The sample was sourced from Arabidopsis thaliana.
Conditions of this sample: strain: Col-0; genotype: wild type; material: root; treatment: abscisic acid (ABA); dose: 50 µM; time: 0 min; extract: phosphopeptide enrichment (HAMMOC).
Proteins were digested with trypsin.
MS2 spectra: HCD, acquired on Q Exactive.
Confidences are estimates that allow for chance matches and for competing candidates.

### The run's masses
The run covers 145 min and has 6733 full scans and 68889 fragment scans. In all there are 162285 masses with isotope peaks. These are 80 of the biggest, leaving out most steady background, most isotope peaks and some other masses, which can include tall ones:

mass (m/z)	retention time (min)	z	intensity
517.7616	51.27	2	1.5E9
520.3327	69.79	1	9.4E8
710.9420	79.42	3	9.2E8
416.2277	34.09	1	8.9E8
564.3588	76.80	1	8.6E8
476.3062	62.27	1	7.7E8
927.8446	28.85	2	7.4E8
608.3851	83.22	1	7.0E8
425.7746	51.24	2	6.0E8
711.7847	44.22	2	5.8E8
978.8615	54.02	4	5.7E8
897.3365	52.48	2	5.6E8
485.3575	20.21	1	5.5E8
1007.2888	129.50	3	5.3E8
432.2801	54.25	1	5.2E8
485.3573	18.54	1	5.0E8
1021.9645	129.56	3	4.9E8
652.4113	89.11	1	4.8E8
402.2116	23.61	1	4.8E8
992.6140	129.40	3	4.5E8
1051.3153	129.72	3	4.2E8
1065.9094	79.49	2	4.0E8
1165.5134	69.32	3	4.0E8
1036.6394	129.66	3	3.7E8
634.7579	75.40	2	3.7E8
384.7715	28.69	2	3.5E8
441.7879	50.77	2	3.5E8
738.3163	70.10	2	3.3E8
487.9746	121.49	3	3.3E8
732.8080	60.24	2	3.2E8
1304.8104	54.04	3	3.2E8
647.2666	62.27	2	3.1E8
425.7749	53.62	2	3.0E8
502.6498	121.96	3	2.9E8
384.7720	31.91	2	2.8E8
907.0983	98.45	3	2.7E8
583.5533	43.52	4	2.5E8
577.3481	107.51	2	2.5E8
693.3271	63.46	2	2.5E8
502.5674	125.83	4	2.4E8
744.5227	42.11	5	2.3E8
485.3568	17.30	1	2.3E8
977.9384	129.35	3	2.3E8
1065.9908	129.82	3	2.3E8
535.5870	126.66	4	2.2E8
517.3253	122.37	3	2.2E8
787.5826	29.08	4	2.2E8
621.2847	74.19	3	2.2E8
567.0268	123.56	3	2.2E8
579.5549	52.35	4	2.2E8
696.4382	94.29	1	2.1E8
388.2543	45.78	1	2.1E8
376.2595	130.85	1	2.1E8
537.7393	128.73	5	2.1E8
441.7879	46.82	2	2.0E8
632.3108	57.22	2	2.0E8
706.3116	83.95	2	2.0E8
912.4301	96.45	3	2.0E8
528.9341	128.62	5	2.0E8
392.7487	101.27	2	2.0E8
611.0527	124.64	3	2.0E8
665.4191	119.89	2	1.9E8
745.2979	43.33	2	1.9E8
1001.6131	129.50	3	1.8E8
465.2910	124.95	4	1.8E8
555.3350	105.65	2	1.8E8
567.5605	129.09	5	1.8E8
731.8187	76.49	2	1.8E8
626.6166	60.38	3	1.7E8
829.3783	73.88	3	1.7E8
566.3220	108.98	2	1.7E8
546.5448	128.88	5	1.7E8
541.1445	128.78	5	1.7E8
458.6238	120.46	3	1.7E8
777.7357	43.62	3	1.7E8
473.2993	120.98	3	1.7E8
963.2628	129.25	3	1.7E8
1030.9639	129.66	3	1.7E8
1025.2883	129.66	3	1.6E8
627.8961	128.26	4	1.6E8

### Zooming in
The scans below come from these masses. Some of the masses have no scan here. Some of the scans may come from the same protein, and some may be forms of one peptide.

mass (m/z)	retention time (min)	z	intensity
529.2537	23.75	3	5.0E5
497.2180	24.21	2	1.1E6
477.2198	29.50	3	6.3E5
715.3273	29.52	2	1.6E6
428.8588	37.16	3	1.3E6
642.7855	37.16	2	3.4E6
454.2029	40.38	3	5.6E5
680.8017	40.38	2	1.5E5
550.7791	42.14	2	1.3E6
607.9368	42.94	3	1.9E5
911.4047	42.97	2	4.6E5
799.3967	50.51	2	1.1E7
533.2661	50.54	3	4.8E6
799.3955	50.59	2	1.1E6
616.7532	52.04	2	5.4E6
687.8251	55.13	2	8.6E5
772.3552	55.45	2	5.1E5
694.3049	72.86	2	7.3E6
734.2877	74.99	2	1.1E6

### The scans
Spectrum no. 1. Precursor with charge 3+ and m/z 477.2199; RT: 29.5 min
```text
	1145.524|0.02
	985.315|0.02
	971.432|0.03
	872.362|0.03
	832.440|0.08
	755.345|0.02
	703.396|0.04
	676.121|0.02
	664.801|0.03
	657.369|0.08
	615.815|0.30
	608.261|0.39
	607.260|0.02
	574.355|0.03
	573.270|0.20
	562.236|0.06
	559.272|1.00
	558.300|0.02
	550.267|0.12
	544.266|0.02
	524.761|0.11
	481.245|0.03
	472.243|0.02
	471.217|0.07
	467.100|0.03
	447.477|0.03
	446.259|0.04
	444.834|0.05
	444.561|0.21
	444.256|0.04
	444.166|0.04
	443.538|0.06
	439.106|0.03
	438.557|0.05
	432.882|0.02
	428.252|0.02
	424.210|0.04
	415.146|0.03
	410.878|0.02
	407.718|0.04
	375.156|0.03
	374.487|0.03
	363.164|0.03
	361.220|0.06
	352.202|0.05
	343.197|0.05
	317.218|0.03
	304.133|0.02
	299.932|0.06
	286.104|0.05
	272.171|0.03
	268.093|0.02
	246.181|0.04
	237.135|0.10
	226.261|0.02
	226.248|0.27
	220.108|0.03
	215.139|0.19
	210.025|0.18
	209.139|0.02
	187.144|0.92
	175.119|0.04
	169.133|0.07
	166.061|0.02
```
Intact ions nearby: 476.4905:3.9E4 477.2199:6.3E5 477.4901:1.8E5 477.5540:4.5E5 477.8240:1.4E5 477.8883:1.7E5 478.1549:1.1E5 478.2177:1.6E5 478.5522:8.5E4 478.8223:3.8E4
Fragment assignments: 187.144 = a2, 215.139 = b2, 246.181 = y2, 317.218 = y3, 343.197 = y6-H2O++, 352.202 = y6++, 407.718 = y7-H2O++, 428.252 = y4-H2O, 443.538 = y11+++, 444.561 = parent-H3PO4+++, 446.259 = y4, 471.217 = parent-H2O+++, 472.243 = y8-H2O++, 481.245 = y8++, 524.761 = y9++, 559.272 = y10-H3PO4++, 574.355 = y5, 608.261 = y10++, 615.815 = y11-H3PO4++, 664.801 = y11++, 703.396 = y6, 832.440 = y7
Top hit: TLS[+79.9663]SEEEKEAVK
Posterior probability: 90%
Other possibilities: TLSS[+79.9663]EEEKEAVK (prob. 5%)
These differ only in where the modification sits.
Protein: Calcium-dependent protein kinase 22 (CPK22, Q9ZSA3)

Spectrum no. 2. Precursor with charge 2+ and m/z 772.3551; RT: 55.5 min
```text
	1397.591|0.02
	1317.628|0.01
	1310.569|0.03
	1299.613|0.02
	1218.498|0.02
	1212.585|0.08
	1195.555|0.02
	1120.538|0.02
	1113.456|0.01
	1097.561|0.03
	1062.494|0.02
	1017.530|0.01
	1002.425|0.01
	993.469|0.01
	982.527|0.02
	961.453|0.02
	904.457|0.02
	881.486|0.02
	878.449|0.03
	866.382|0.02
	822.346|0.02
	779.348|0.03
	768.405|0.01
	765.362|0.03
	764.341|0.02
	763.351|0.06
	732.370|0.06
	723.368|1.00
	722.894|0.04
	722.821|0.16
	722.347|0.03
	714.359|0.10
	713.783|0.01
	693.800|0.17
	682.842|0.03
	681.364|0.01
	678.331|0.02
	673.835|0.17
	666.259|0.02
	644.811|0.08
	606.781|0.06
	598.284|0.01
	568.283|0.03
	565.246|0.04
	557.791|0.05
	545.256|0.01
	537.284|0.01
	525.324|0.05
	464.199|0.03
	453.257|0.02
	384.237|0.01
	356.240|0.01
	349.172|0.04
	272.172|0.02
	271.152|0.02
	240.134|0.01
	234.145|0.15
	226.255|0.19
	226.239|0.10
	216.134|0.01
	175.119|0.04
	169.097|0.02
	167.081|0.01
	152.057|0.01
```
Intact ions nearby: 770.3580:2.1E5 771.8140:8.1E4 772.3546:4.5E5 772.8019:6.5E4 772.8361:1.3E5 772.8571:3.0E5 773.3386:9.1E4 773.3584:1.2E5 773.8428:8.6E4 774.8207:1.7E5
Fragment assignments: 216.134 = y2-H2O, 234.145 = y2, 271.152 = b2, 349.172 = y3, 356.240 = a3, 384.237 = b3, 453.257 = b4-H3PO4, 464.199 = y4, 565.246 = y5, 568.283 = b5-H3PO4, 666.259 = b5, 678.331 = y6, 681.364 = b6-H3PO4, 723.368 = parent-H3PO4++, 763.351 = parent-H2O++, 765.362 = y7, 768.405 = b7-H3PO4, 779.348 = b6, 866.382 = b7, 878.449 = y8, 881.486 = b8-H3PO4, 961.453 = b8-H2O, 982.527 = b9-H3PO4, 993.469 = y9, 1062.494 = b9-H2O, 1097.561 = b10-H3PO4, 1195.555 = b10, 1212.585 = b11-H3PO4, 1299.613 = b12-H3PO4, 1310.569 = b11, 1397.591 = b12
Top hit: RNLS[+79.9663]DLSLTDDSK
Posterior probability: 99%
Protein: COP1-interacting protein-like protein (At1g72410, F4IDB4)

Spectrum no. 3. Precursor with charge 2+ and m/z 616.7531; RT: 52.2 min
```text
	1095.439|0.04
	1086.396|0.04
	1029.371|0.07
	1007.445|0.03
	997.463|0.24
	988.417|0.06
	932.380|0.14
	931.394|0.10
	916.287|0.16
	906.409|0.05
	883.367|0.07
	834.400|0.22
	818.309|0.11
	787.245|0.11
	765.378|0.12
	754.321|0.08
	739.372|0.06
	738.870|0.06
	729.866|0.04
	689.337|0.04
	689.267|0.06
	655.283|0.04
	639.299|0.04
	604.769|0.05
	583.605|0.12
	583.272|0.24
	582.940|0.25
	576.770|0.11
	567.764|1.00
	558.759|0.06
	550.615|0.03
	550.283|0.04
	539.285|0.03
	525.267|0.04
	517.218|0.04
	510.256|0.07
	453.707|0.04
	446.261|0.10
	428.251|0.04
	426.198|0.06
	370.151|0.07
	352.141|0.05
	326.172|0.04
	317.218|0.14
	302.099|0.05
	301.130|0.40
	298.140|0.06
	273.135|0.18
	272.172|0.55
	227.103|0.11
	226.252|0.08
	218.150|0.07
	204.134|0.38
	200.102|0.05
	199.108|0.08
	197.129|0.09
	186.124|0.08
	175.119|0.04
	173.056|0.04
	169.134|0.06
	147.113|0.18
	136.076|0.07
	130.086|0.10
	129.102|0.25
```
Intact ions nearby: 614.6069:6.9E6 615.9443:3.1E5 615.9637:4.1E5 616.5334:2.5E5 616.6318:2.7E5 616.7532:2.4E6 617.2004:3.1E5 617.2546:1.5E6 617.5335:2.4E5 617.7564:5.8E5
Fragment assignments: 129.102 = y1-H2O, 130.086 = y1-NH3, 136.076 = imm(Y), 147.113 = y1, 173.056 = int GD, 186.124 = y2-H2O, 204.134 = y2, 273.135 = a2, 301.130 = b2, 302.099 = int GDE, 317.218 = y3, 370.151 = b3-H3PO4, 428.251 = y4-H2O, 446.261 = y4, 517.218 = b4-H3PO4, 567.764 = parent-H3PO4++, 689.267 = b6-H3PO4, 765.378 = y7, 787.245 = b6, 818.309 = b7-H3PO4, 834.400 = y8-H3PO4, 916.287 = b7, 931.394 = b8-H3PO4, 932.380 = y8, 988.417 = b9-H3PO4, 997.463 = y9-H3PO4, 1029.371 = b8, 1086.396 = b9, 1095.439 = y9
Top hit: HYS[+79.9663]FGDELGK
Posterior probability: 99%
Protein: Calcium-dependent protein kinase 22 (CPK22, Q9ZSA3)

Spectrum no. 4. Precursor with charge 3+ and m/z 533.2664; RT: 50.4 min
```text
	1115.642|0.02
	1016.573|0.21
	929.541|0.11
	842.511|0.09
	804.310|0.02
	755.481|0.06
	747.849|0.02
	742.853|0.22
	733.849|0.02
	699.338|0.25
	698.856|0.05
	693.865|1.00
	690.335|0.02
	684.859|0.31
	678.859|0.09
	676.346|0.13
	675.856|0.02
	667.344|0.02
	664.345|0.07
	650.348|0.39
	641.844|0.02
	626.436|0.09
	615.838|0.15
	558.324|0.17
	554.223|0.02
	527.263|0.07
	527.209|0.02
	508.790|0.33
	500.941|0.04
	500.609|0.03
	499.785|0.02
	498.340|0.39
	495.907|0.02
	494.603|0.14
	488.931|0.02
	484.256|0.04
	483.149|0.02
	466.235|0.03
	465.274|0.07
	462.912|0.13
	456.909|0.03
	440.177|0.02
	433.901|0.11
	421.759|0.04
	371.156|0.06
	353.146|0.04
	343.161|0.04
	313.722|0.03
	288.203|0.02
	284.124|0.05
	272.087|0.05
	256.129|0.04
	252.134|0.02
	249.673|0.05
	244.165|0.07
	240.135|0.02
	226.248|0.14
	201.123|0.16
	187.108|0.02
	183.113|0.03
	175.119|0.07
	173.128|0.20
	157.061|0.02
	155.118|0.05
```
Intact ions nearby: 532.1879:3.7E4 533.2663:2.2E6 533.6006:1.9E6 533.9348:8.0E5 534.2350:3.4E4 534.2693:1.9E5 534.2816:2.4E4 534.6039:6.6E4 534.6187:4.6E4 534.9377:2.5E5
Fragment assignments: 173.128 = a2, 175.119 = y1, 183.113 = b2-H2O, 187.108 = int VS, 201.123 = b2, 249.673 = y4++, 288.203 = y2, 313.722 = y5++, 421.759 = y7++, 465.274 = y8++, 483.149 = b4, 498.340 = y4, 499.785 = y9-H2O++, 500.609 = parent-H3PO4+++, 500.941 = parent-H3PO4+++ M+1, 508.790 = y9++, 527.263 = parent-H2O+++, 558.324 = y10++, 615.838 = y11++, 626.436 = y5, 650.348 = y12-H3PO4++, 690.335 = y12-H2O++, 693.865 = y13-H3PO4++, 699.338 = y12++, 733.849 = y13-H2O++, 742.853 = y13++, 755.481 = y6, 842.511 = y7, 929.541 = y8, 1016.573 = y9, 1115.642 = y10
Top hit: LSS[+79.9663]DVSSSEKPILR
Posterior probability: 99%
Protein: COP1-interacting protein-like protein (At1g72410, F4IDB4)

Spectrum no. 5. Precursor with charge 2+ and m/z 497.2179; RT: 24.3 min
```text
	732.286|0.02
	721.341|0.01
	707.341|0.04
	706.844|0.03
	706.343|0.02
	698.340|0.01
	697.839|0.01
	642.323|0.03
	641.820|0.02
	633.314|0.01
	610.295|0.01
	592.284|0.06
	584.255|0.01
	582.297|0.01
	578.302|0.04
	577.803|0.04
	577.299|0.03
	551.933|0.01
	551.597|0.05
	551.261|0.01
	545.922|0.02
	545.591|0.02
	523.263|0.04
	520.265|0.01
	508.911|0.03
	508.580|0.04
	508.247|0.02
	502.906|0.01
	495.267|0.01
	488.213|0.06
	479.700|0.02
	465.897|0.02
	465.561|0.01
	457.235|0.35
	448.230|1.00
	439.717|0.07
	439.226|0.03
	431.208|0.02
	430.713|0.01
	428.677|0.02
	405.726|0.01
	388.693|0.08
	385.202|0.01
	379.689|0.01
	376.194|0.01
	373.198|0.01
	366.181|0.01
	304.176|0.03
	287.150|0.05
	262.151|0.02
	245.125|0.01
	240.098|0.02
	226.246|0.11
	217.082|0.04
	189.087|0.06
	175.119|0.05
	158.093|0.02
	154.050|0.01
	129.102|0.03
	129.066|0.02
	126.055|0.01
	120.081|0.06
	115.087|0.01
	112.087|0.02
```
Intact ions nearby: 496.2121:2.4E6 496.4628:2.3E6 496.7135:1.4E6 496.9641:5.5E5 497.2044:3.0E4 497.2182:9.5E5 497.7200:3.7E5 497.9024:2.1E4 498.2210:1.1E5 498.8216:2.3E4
Fragment assignments: 112.087 = imm(R-NH3), 120.081 = imm(F), 158.093 = y1-NH3, 175.119 = y1, 245.125 = y2-NH3, 262.151 = y2, 287.150 = b2-NH3, 304.176 = b2, 373.198 = b3-H3PO4, 376.194 = y3, 448.230 = parent-H3PO4++, 488.213 = parent-H2O++, 520.265 = b4-H3PO4, 523.263 = y4, 592.284 = y5-H3PO4, 721.341 = b6-H3PO4, 732.286 = b5
Top hit: FRS[+79.9663]FNSR
Posterior probability: 99%
Protein: COP1-interacting protein-like protein (At1g72410, F4IDB4)

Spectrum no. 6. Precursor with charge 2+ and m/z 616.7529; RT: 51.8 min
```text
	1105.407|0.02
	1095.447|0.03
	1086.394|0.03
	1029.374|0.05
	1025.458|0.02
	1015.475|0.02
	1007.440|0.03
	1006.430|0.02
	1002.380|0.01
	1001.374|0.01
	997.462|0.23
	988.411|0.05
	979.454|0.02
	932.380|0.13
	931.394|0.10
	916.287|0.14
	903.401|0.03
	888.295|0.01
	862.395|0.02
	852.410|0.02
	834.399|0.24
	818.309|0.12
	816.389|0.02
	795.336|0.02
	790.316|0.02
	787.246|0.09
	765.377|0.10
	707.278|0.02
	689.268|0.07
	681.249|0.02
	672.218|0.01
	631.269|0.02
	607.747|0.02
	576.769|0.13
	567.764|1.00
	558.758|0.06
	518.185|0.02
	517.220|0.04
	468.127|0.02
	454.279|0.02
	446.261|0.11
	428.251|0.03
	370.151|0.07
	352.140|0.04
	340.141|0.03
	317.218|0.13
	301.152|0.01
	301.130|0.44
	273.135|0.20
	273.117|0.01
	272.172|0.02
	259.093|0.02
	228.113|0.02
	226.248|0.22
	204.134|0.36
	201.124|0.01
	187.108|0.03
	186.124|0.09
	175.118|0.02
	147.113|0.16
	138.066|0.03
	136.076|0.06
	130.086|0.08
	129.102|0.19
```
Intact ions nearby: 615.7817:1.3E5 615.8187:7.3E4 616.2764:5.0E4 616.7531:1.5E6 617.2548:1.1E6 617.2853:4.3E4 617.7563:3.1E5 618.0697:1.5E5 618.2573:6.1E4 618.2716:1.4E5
Same precursor as scan 3 and at about the same time. Recurring here: that scan's b9, y1, y2, y3, y4, y7, y8 and y9.
Fragment assignments: 129.102 = y1-H2O, 130.086 = y1-NH3, 136.076 = imm(Y), 147.113 = y1, 186.124 = y2-H2O, 187.108 = y2-NH3, 204.134 = y2, 273.135 = a2, 301.130 = b2, 317.218 = y3, 370.151 = b3-H3PO4, 428.251 = y4-H2O, 446.261 = y4, 468.127 = b3, 517.220 = b4-H3PO4, 567.764 = parent-H3PO4++, 607.747 = parent-H2O++, 672.218 = b5, 689.268 = b6-H3PO4, 765.377 = y7, 787.246 = b6, 818.309 = b7-H3PO4, 834.399 = y8-H3PO4, 888.295 = a7, 916.287 = b7, 931.394 = b8-H3PO4, 932.380 = y8, 988.411 = b9-H3PO4, 997.462 = y9-H3PO4, 1001.374 = a8, 1002.380 = a8 M+1, 1029.374 = b8, 1086.394 = b9, 1095.447 = y9
Top hit: HYS[+79.9663]FGDELGK
Posterior probability: 99%
Protein: Calcium-dependent protein kinase 22 (CPK22, Q9ZSA3)

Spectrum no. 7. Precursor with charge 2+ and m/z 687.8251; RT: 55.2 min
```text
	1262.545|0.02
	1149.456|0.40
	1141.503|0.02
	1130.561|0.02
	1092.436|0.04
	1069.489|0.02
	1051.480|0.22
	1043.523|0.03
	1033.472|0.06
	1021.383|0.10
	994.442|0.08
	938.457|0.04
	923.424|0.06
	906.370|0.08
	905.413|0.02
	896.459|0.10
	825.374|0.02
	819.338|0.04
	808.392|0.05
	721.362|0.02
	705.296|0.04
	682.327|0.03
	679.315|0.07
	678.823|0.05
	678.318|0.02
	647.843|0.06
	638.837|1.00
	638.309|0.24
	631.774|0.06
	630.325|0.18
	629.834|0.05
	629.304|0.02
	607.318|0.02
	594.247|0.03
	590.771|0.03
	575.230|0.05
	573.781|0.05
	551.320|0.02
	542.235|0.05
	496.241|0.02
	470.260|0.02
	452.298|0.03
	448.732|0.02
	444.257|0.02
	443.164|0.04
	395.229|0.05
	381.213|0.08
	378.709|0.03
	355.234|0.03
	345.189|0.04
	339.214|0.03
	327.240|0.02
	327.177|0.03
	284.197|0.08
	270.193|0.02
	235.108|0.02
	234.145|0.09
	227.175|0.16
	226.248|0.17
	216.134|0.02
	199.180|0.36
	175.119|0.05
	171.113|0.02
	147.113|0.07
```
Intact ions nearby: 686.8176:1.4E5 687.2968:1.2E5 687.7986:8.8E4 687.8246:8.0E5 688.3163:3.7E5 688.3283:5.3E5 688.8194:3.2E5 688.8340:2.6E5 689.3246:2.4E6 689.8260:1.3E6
Fragment assignments: 147.113 = y1, 216.134 = y2-H2O, 234.145 = y2, 270.193 = b2, 339.214 = b3-H3PO4, 381.213 = y3, 448.732 = b10-H3PO4++, 452.298 = b4-H3PO4, 496.241 = y4, 638.837 = parent-H3PO4++, 678.823 = parent-H2O++, 679.315 = parent-NH3++, 825.374 = y9, 896.459 = b10-H3PO4, 938.457 = y10, 994.442 = b10, 1043.523 = b11-H3PO4, 1130.561 = b12-H3PO4, 1141.503 = b11
Top hit: RLS[+79.9663]LGGGSADFSK
Posterior probability: 99%
Protein: COP1-interacting protein-like protein (At1g72410, F4IDB4)

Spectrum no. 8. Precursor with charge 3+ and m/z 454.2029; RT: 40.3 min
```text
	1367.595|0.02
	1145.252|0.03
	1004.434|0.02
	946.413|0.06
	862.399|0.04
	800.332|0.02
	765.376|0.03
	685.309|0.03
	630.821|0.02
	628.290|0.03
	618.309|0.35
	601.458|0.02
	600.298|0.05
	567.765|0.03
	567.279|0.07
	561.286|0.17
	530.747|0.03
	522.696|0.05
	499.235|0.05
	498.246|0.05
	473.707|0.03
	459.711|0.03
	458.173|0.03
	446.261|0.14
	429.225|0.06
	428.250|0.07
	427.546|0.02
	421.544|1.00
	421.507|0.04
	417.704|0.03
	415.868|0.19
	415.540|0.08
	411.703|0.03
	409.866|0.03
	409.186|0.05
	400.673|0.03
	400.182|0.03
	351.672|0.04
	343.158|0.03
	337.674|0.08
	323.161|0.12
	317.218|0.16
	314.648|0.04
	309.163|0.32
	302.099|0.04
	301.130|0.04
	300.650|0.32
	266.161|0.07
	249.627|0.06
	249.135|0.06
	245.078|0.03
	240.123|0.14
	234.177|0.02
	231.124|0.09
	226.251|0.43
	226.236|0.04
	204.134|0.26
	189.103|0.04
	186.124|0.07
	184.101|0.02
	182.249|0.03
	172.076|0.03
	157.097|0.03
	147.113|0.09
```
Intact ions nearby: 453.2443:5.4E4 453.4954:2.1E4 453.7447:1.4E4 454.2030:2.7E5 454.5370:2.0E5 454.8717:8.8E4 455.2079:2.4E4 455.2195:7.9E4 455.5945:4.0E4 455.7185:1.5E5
Compared with scan 3, this peptide measures about 128.10 Da heavier. The peaks in common include that scan's y1, y2, y3, y4 and y7. Moved by the same mass: that scan's b2 to 429.225 (b3 here).
Fragment assignments: 147.113 = y1, 186.124 = y2-H2O, 204.134 = y2, 245.078 = int DE, 249.135 = b2-NH3, 249.627 = b4-H3PO4++, 266.161 = b2, 300.650 = y6-H2O++, 301.130 = int HY, 302.099 = int GDE, 317.218 = y3, 323.161 = b5-H3PO4++, 351.672 = b6-H3PO4++, 409.186 = b7-H3PO4++, 417.704 = y8-H3PO4++, 421.544 = parent-H3PO4+++, 428.250 = y4-H2O, 429.225 = b3, 446.261 = y4, 458.173 = b7++, 473.707 = b8-H3PO4++, 498.246 = b4-H3PO4, 499.235 = y9-H3PO4++, 522.696 = b8++, 561.286 = y5, 567.765 = y10-H3PO4++, 600.298 = y6-H2O, 618.309 = y6, 765.376 = y7, 946.413 = b8-H3PO4
Top hit: KHYS[+79.9663]FGDELGK
Posterior probability: 99%
Protein: Calcium-dependent protein kinase 22 (CPK22, Q9ZSA3)

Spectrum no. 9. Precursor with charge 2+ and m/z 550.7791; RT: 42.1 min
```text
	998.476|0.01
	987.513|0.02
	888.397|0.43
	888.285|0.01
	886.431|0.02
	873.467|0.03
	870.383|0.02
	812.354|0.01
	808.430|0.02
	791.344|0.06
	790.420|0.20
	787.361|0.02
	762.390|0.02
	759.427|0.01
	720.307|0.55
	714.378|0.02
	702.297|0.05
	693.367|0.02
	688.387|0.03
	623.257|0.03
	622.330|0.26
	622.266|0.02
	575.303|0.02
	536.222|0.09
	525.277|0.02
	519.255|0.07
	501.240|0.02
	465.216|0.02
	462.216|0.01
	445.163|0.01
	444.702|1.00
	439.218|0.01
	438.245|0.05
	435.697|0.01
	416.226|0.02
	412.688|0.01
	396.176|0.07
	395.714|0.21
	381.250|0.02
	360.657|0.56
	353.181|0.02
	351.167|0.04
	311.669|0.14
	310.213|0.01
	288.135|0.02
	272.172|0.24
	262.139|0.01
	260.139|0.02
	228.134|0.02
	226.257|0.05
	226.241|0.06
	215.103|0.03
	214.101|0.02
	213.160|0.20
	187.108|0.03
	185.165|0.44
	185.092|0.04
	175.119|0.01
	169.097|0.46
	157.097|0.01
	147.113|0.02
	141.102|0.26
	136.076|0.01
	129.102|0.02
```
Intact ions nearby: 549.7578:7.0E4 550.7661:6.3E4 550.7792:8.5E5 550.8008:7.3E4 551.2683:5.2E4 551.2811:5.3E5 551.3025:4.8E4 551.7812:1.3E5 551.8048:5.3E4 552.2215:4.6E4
Fragment assignments: 141.102 = int PA-CO, 157.097 = int PS-CO, 169.097 = int PA, 175.119 = y1, 185.092 = int PS, 185.165 = a2, 213.160 = b2, 272.172 = y2, 310.213 = b3, 311.669 = y6-H3PO4++, 353.181 = int PAPS, 360.657 = y6++, 381.250 = b4, 395.714 = y8-H3PO4++, 396.176 = y7++, 435.697 = y8-H2O++, 438.245 = y4-H3PO4, 444.702 = y8++, 501.240 = y9++, 525.277 = y5-H3PO4, 536.222 = y4, 622.330 = y6-H3PO4, 623.257 = y5, 693.367 = y7-H3PO4, 702.297 = y6-H2O, 720.307 = y6, 790.420 = y8-H3PO4, 791.344 = y7, 870.383 = y8-H2O, 888.397 = y8
Top hit: VIPAPSPS[+79.9663]PR
Posterior probability: 99%
Protein: Carbon catabolite repressor protein 4 homolog 2 (CCR4-2, Q9M2F8) (or a close relative)
Another precursor seems to contribute: LNNAILAEDK [z=2] - 147.113 = y1, 228.134 = b2, 262.139 = y2, 462.216 = y4, 575.303 = y5, 688.387 = y6, 759.427 = y7, 873.467 = y8, 987.513 = y9

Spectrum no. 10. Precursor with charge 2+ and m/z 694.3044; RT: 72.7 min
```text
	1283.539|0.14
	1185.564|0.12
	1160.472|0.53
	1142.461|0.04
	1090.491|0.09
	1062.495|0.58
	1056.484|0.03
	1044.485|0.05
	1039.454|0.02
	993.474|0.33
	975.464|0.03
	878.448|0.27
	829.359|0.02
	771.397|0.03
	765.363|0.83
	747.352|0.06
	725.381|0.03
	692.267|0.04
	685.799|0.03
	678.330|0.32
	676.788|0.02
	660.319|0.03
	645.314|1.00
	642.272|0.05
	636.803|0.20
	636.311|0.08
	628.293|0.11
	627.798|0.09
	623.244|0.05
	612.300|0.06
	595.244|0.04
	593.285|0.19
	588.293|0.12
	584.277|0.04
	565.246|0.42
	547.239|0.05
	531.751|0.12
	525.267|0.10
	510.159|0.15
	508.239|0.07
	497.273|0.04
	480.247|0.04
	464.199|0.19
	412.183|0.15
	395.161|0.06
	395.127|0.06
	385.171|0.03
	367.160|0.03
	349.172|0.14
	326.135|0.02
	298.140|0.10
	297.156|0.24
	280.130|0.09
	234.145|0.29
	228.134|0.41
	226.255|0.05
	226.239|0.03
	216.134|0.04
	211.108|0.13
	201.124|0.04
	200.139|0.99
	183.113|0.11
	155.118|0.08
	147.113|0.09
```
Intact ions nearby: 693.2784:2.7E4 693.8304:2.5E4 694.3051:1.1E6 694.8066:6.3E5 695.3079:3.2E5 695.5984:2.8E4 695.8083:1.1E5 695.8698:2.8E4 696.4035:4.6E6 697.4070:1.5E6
Relative to scan 2, this peptide measures about 156.10 Da lighter. Recurring here: that scan's y2, y3, y4, y5, y6, y7, y8 and y9. Moved by the same mass: that scan's b3 to 228.134 (b2 here), b5 to 510.159 (b4 here), b6 to 623.244 (b5 here).
Fragment assignments: 147.113 = y1, 183.113 = int LS-H2O, 200.139 = a2, 201.124 = int LS, 211.108 = b2-NH3, 216.134 = y2-H2O, 228.134 = b2, 234.145 = y2, 297.156 = b3-H3PO4, 349.172 = y3, 412.183 = b4-H3PO4, 464.199 = y4, 510.159 = b4, 525.267 = b5-H3PO4, 531.751 = y10-H3PO4++, 547.239 = y5-H2O, 565.246 = y5, 588.293 = y11-H3PO4++, 612.300 = b6-H3PO4, 623.244 = b5, 645.314 = parent-H3PO4++, 660.319 = y6-H2O, 678.330 = y6, 692.267 = b6-H2O, 725.381 = b7-H3PO4, 747.352 = y7-H2O, 765.363 = y7, 878.448 = y8, 975.464 = y9-H2O, 993.474 = y9, 1056.484 = b10-H3PO4, 1062.495 = y10-H3PO4, 1142.461 = y10-H2O, 1160.472 = y10
Top hit: NLS[+79.9663]DLSLTDDSK
Posterior probability: 99%
Protein: COP1-interacting protein-like protein (At1g72410, F4IDB4)

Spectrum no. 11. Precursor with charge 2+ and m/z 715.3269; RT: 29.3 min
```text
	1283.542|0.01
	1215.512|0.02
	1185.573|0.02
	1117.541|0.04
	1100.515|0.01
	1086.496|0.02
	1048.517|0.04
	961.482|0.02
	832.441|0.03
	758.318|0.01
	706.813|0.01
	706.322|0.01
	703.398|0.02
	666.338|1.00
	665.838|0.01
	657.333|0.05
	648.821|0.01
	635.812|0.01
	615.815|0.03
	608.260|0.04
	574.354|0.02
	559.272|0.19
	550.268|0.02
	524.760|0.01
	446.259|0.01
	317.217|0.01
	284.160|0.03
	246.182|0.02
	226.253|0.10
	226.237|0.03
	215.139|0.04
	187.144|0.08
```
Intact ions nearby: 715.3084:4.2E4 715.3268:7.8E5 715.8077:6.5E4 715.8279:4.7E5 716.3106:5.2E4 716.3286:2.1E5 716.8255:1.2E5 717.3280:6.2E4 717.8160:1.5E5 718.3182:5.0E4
Same neutral mass as scan 1, in a different charge state and at about the same time. Shared peaks include that scan's y2, y3, y4, y5, y6, y7, y9++ and y10++.
Fragment assignments: 187.144 = a2, 215.139 = b2, 246.182 = y2, 284.160 = b3-H3PO4, 317.217 = y3, 446.259 = y4, 524.760 = y9++, 559.272 = y10-H3PO4++, 574.354 = y5, 608.260 = y10++, 615.815 = y11-H3PO4++, 666.338 = parent-H3PO4++, 703.398 = y6, 706.322 = parent-H2O++, 706.813 = parent-NH3++, 758.318 = b7-H3PO4, 832.441 = y7, 961.482 = y8, 1048.517 = y9, 1086.496 = b10-H3PO4, 1117.541 = y10-H3PO4, 1185.573 = b11-H3PO4, 1215.512 = y10, 1283.542 = b11
Top hit: TLS[+79.9663]SEEEKEAVK
Posterior probability: 99%
Protein: Calcium-dependent protein kinase 22 (CPK22, Q9ZSA3)

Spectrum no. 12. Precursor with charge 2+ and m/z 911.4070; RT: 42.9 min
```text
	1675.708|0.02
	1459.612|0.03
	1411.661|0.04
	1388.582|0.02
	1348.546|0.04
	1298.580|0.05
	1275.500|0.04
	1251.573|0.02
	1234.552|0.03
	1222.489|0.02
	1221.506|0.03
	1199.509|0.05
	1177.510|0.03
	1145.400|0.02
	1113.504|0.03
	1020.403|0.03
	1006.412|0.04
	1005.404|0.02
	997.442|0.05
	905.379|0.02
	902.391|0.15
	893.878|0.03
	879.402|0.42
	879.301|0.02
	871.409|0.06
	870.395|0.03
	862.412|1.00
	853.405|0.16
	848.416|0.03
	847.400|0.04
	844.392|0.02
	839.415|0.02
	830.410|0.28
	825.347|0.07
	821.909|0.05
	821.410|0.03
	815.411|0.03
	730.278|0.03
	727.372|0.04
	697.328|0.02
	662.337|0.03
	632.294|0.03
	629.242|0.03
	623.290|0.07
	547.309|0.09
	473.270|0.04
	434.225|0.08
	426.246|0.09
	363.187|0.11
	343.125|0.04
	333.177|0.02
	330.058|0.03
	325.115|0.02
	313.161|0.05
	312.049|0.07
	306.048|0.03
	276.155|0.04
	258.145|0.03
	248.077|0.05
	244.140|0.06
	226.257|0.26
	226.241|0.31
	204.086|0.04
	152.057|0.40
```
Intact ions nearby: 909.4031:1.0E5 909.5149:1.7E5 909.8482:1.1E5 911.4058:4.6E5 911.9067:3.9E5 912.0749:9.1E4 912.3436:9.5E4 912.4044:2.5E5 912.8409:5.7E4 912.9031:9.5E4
Fragment assignments: 244.140 = b2, 258.145 = y2-H2O, 276.155 = y2, 313.161 = b3-H3PO4, 363.187 = y3, 426.246 = b4-H3PO4, 434.225 = y4, 547.309 = y5, 623.290 = b5, 629.242 = b11-H2O++, 662.337 = y6, 697.328 = y13-H2O++, 727.372 = b7-H3PO4, 825.347 = b7, 862.412 = parent-H3PO4++, 879.402 = parent-CH4SO++, 902.391 = parent-H2O++, 997.442 = y9, 1177.510 = b11-H3PO4, 1199.509 = y11, 1275.500 = b11, 1298.580 = y12, 1388.582 = b12, 1411.661 = y13, 1459.612 = b13
Top hit: RSS[+79.9663]IVSDM[+15.9949]STDLASEK
Posterior probability: 85%
Other possibilities: RS[+79.9663]SIVSDM[+15.9949]STDLASEK (prob. 5%)
These differ only in where the modification sits.
Protein: COP1-interacting protein-like protein (At1g72410, F4IDB4)

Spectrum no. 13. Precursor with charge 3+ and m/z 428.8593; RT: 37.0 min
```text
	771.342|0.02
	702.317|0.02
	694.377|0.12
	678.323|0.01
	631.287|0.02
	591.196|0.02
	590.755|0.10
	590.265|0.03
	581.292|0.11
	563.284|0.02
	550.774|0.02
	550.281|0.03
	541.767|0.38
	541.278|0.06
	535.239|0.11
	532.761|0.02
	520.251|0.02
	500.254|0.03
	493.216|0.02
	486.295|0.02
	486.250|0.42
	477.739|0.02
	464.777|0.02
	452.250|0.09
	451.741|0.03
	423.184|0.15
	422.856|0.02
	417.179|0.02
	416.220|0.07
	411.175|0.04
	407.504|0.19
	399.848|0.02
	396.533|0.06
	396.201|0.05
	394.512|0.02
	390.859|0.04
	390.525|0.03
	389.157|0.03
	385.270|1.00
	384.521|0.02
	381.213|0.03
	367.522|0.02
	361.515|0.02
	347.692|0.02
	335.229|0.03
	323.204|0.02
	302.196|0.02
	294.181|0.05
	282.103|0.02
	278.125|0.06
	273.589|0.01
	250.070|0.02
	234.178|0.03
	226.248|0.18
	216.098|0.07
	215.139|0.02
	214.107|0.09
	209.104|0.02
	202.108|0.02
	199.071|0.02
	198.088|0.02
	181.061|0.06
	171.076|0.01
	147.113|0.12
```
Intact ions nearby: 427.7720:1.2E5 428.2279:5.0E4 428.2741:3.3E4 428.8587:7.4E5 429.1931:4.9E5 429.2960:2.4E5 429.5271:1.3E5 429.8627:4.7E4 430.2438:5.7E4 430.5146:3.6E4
Fragment assignments: 147.113 = y1, 198.088 = b2-H2O, 199.071 = b2-NH3, 216.098 = b2, 294.181 = y2, 347.692 = y6++, 381.213 = y3, 396.201 = parent-H3PO4+++, 396.533 = parent-H3PO4+++ M+1, 399.848 = y10+++, 416.220 = y7++, 422.856 = parent-H2O+++, 423.184 = parent-NH3+++, 451.741 = y8++, 452.250 = y4, 486.250 = y9-H3PO4++, 493.216 = b5-H3PO4, 535.239 = y9++, 550.281 = y10-H3PO4++, 563.284 = y5-H2O, 581.292 = y5, 590.265 = y10-H2O++, 590.755 = y10-NH3++, 591.196 = b5, 694.377 = y6
Top hit: SQS[+79.9663]AHIEASFK
Posterior probability: 99%
Protein: COP1-interacting protein-like protein (At1g72410, F4IDB4)

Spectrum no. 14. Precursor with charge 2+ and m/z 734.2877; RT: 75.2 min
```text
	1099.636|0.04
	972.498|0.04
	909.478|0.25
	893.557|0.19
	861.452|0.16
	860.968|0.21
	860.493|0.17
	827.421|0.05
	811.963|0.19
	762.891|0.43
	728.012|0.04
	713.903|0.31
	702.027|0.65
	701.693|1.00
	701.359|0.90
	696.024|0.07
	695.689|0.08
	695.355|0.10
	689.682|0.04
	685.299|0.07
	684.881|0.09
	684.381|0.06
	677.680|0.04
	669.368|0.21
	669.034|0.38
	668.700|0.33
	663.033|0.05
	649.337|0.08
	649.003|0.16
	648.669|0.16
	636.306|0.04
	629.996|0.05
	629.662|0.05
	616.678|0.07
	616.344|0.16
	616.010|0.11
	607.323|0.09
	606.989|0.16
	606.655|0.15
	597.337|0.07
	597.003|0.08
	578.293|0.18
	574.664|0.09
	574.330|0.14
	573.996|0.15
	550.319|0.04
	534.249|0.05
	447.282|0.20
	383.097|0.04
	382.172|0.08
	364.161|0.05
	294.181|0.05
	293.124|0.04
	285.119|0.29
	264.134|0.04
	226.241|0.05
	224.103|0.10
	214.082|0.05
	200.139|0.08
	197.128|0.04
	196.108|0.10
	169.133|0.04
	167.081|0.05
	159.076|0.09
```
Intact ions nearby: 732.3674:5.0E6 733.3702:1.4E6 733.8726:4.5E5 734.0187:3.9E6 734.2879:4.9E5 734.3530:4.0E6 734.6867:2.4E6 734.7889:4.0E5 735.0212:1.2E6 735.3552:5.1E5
Fragment assignments: 200.139 = a2, 685.299 = parent-H3PO4++
Top hit: NLS[+79.9663]DLSLTDDS[+79.9663]K
Posterior probability: 35%
Other possibilities: NLSDLS[+79.9663]LTDDS[+79.9663]K (prob. 15%); NLS[+79.9663]DLS[+79.9663]LTDDSK (prob. 5%)
These differ only in where the modification sits.
Protein: COP1-interacting protein-like protein (At1g72410, F4IDB4), if the peptide is right

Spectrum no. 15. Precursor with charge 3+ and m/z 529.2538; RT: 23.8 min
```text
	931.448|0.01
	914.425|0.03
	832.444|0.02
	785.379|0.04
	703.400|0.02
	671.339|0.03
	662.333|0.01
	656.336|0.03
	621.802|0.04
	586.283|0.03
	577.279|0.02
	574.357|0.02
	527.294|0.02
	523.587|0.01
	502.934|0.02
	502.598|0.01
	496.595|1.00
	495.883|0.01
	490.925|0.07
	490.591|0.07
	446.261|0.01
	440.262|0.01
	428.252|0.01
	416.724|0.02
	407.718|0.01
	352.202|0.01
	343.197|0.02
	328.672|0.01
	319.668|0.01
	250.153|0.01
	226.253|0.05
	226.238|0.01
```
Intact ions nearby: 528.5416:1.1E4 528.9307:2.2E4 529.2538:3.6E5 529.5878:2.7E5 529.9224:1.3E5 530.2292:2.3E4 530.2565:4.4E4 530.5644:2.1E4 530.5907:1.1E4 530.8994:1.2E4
Against scan 11, the neutral mass is about 156.10 Da heavier. Recurring here: scan 11's y4, y5, y6 and y7.
Fragment assignments: 328.672 = b6-H3PO4++, 343.197 = y6-H2O++, 352.202 = y6++, 407.718 = y7-H2O++, 416.724 = y7++, 428.252 = y4-H2O, 440.262 = b4-H3PO4, 446.261 = y4, 496.595 = parent-H3PO4+++, 527.294 = b5-H3PO4, 574.357 = y5, 586.283 = b10-H3PO4++, 621.802 = b11-H3PO4++, 656.336 = b6-H3PO4, 671.339 = b12-H3PO4++, 703.400 = y6, 785.379 = b7-H3PO4, 832.444 = y7, 914.425 = b8-H3PO4
Top hit: RTLS[+79.9663]SEEEKEAVK
Posterior probability: 50%
Other possibilities: RTLSS[+79.9663]EEEKEAVK (prob. 30%); RT[+79.9663]LSSEEEKEAVK (prob. 15%)
These differ only in where the modification sits.
Protein: Calcium-dependent protein kinase 22 (CPK22, Q9ZSA3)

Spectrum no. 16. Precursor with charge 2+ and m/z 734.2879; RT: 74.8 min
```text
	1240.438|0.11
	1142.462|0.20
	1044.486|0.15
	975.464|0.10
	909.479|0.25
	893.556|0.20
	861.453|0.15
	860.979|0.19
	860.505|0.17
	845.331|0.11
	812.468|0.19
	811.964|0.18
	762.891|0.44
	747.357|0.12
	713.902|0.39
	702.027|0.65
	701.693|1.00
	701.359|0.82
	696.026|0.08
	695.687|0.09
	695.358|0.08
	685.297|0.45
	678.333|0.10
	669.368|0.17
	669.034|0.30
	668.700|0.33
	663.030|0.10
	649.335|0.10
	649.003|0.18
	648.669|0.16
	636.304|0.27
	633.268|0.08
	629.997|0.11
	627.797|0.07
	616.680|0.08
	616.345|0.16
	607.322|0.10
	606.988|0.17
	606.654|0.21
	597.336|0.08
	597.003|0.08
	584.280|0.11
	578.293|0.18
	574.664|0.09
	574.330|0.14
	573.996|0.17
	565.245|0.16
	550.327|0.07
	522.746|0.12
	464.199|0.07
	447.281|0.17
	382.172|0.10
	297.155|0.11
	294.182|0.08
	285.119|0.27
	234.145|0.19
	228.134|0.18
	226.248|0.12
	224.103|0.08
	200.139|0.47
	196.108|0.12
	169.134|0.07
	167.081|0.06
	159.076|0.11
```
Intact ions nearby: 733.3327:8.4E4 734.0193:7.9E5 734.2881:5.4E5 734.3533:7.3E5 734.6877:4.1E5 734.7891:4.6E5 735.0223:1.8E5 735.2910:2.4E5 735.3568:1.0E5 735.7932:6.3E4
Relative to scan 10, the neutral mass is about 79.97 Da heavier. Recurring here: that scan's b2, y2, y4, y5 and y6. Moved by the same mass: that scan's y7 to 845.331, y10 to 1240.438.
Fragment assignments: 200.139 = a2, 228.134 = b2, 234.145 = y2, 297.155 = b3-H3PO4, 464.199 = y4, 565.245 = y5, 678.333 = y6, 685.297 = parent-H3PO4++, 747.357 = y7-H3PO4, 845.331 = y7, 975.464 = y9-H3PO4, 1142.462 = y10-H3PO4, 1240.438 = y10
Top hit: NLS[+79.9663]DLS[+79.9663]LTDDSK
Posterior probability: 99%
Protein: COP1-interacting protein-like protein (At1g72410, F4IDB4)

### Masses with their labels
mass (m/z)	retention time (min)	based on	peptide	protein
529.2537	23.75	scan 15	RTLS[+79.9663]SEEEKEAVK (site uncertain)	CPK22
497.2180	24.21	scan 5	FRS[+79.9663]FNSR	COP1-interacting protein-like protein (F4IDB4)
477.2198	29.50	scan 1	TLS[+79.9663]SEEEKEAVK (site uncertain)	CPK22
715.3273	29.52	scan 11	TLS[+79.9663]SEEEKEAVK	CPK22
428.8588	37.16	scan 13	SQS[+79.9663]AHIEASFK	COP1-interacting protein-like protein (F4IDB4)
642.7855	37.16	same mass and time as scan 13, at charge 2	SQS[+79.9663]AHIEASFK	COP1-interacting protein-like protein (F4IDB4)
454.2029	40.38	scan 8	KHYS[+79.9663]FGDELGK	CPK22
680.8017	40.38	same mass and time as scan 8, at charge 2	KHYS[+79.9663]FGDELGK	CPK22
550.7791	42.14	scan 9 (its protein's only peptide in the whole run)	VIPAPSPS[+79.9663]PR	CCR4-2 (or a close relative) (rests on one peptide)
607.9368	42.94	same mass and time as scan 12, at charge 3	RSS[+79.9663]IVSDM[+15.9949]STDLASEK (site uncertain)	COP1-interacting protein-like protein (F4IDB4)
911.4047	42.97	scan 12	RSS[+79.9663]IVSDM[+15.9949]STDLASEK (site uncertain)	COP1-interacting protein-like protein (F4IDB4)
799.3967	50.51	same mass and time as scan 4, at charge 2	LSS[+79.9663]DVSSSEKPILR	COP1-interacting protein-like protein (F4IDB4)
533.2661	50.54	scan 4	LSS[+79.9663]DVSSSEKPILR	COP1-interacting protein-like protein (F4IDB4)
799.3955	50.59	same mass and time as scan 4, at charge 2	LSS[+79.9663]DVSSSEKPILR	COP1-interacting protein-like protein (F4IDB4)
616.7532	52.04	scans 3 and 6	HYS[+79.9663]FGDELGK	CPK22
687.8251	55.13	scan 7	RLS[+79.9663]LGGGSADFSK	COP1-interacting protein-like protein (F4IDB4)
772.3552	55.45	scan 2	RNLS[+79.9663]DLSLTDDSK	COP1-interacting protein-like protein (F4IDB4)
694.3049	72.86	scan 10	NLS[+79.9663]DLSLTDDSK	COP1-interacting protein-like protein (F4IDB4)
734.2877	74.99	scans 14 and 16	NLS[+79.9663]DLS[+79.9663]LTDDSK	COP1-interacting protein-like protein (F4IDB4)

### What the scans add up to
- Scans 1, 3, 6, 8, 11 and 15: 4 peptides of Calcium-dependent protein kinase 22 (CPK22, Q9ZSA3). These scans cover residues 34-44 and 70-82 of its 498 residues.
- Scans 2, 4, 5, 7, 10, 12, 13 and 16: 7 peptides of COP1-interacting protein-like protein (At1g72410, F4IDB4). These scans cover residues 307-336, 475-485, 617-629, 646-658 and 727-733 of its 1163 residues. Scan 14 may belong here too.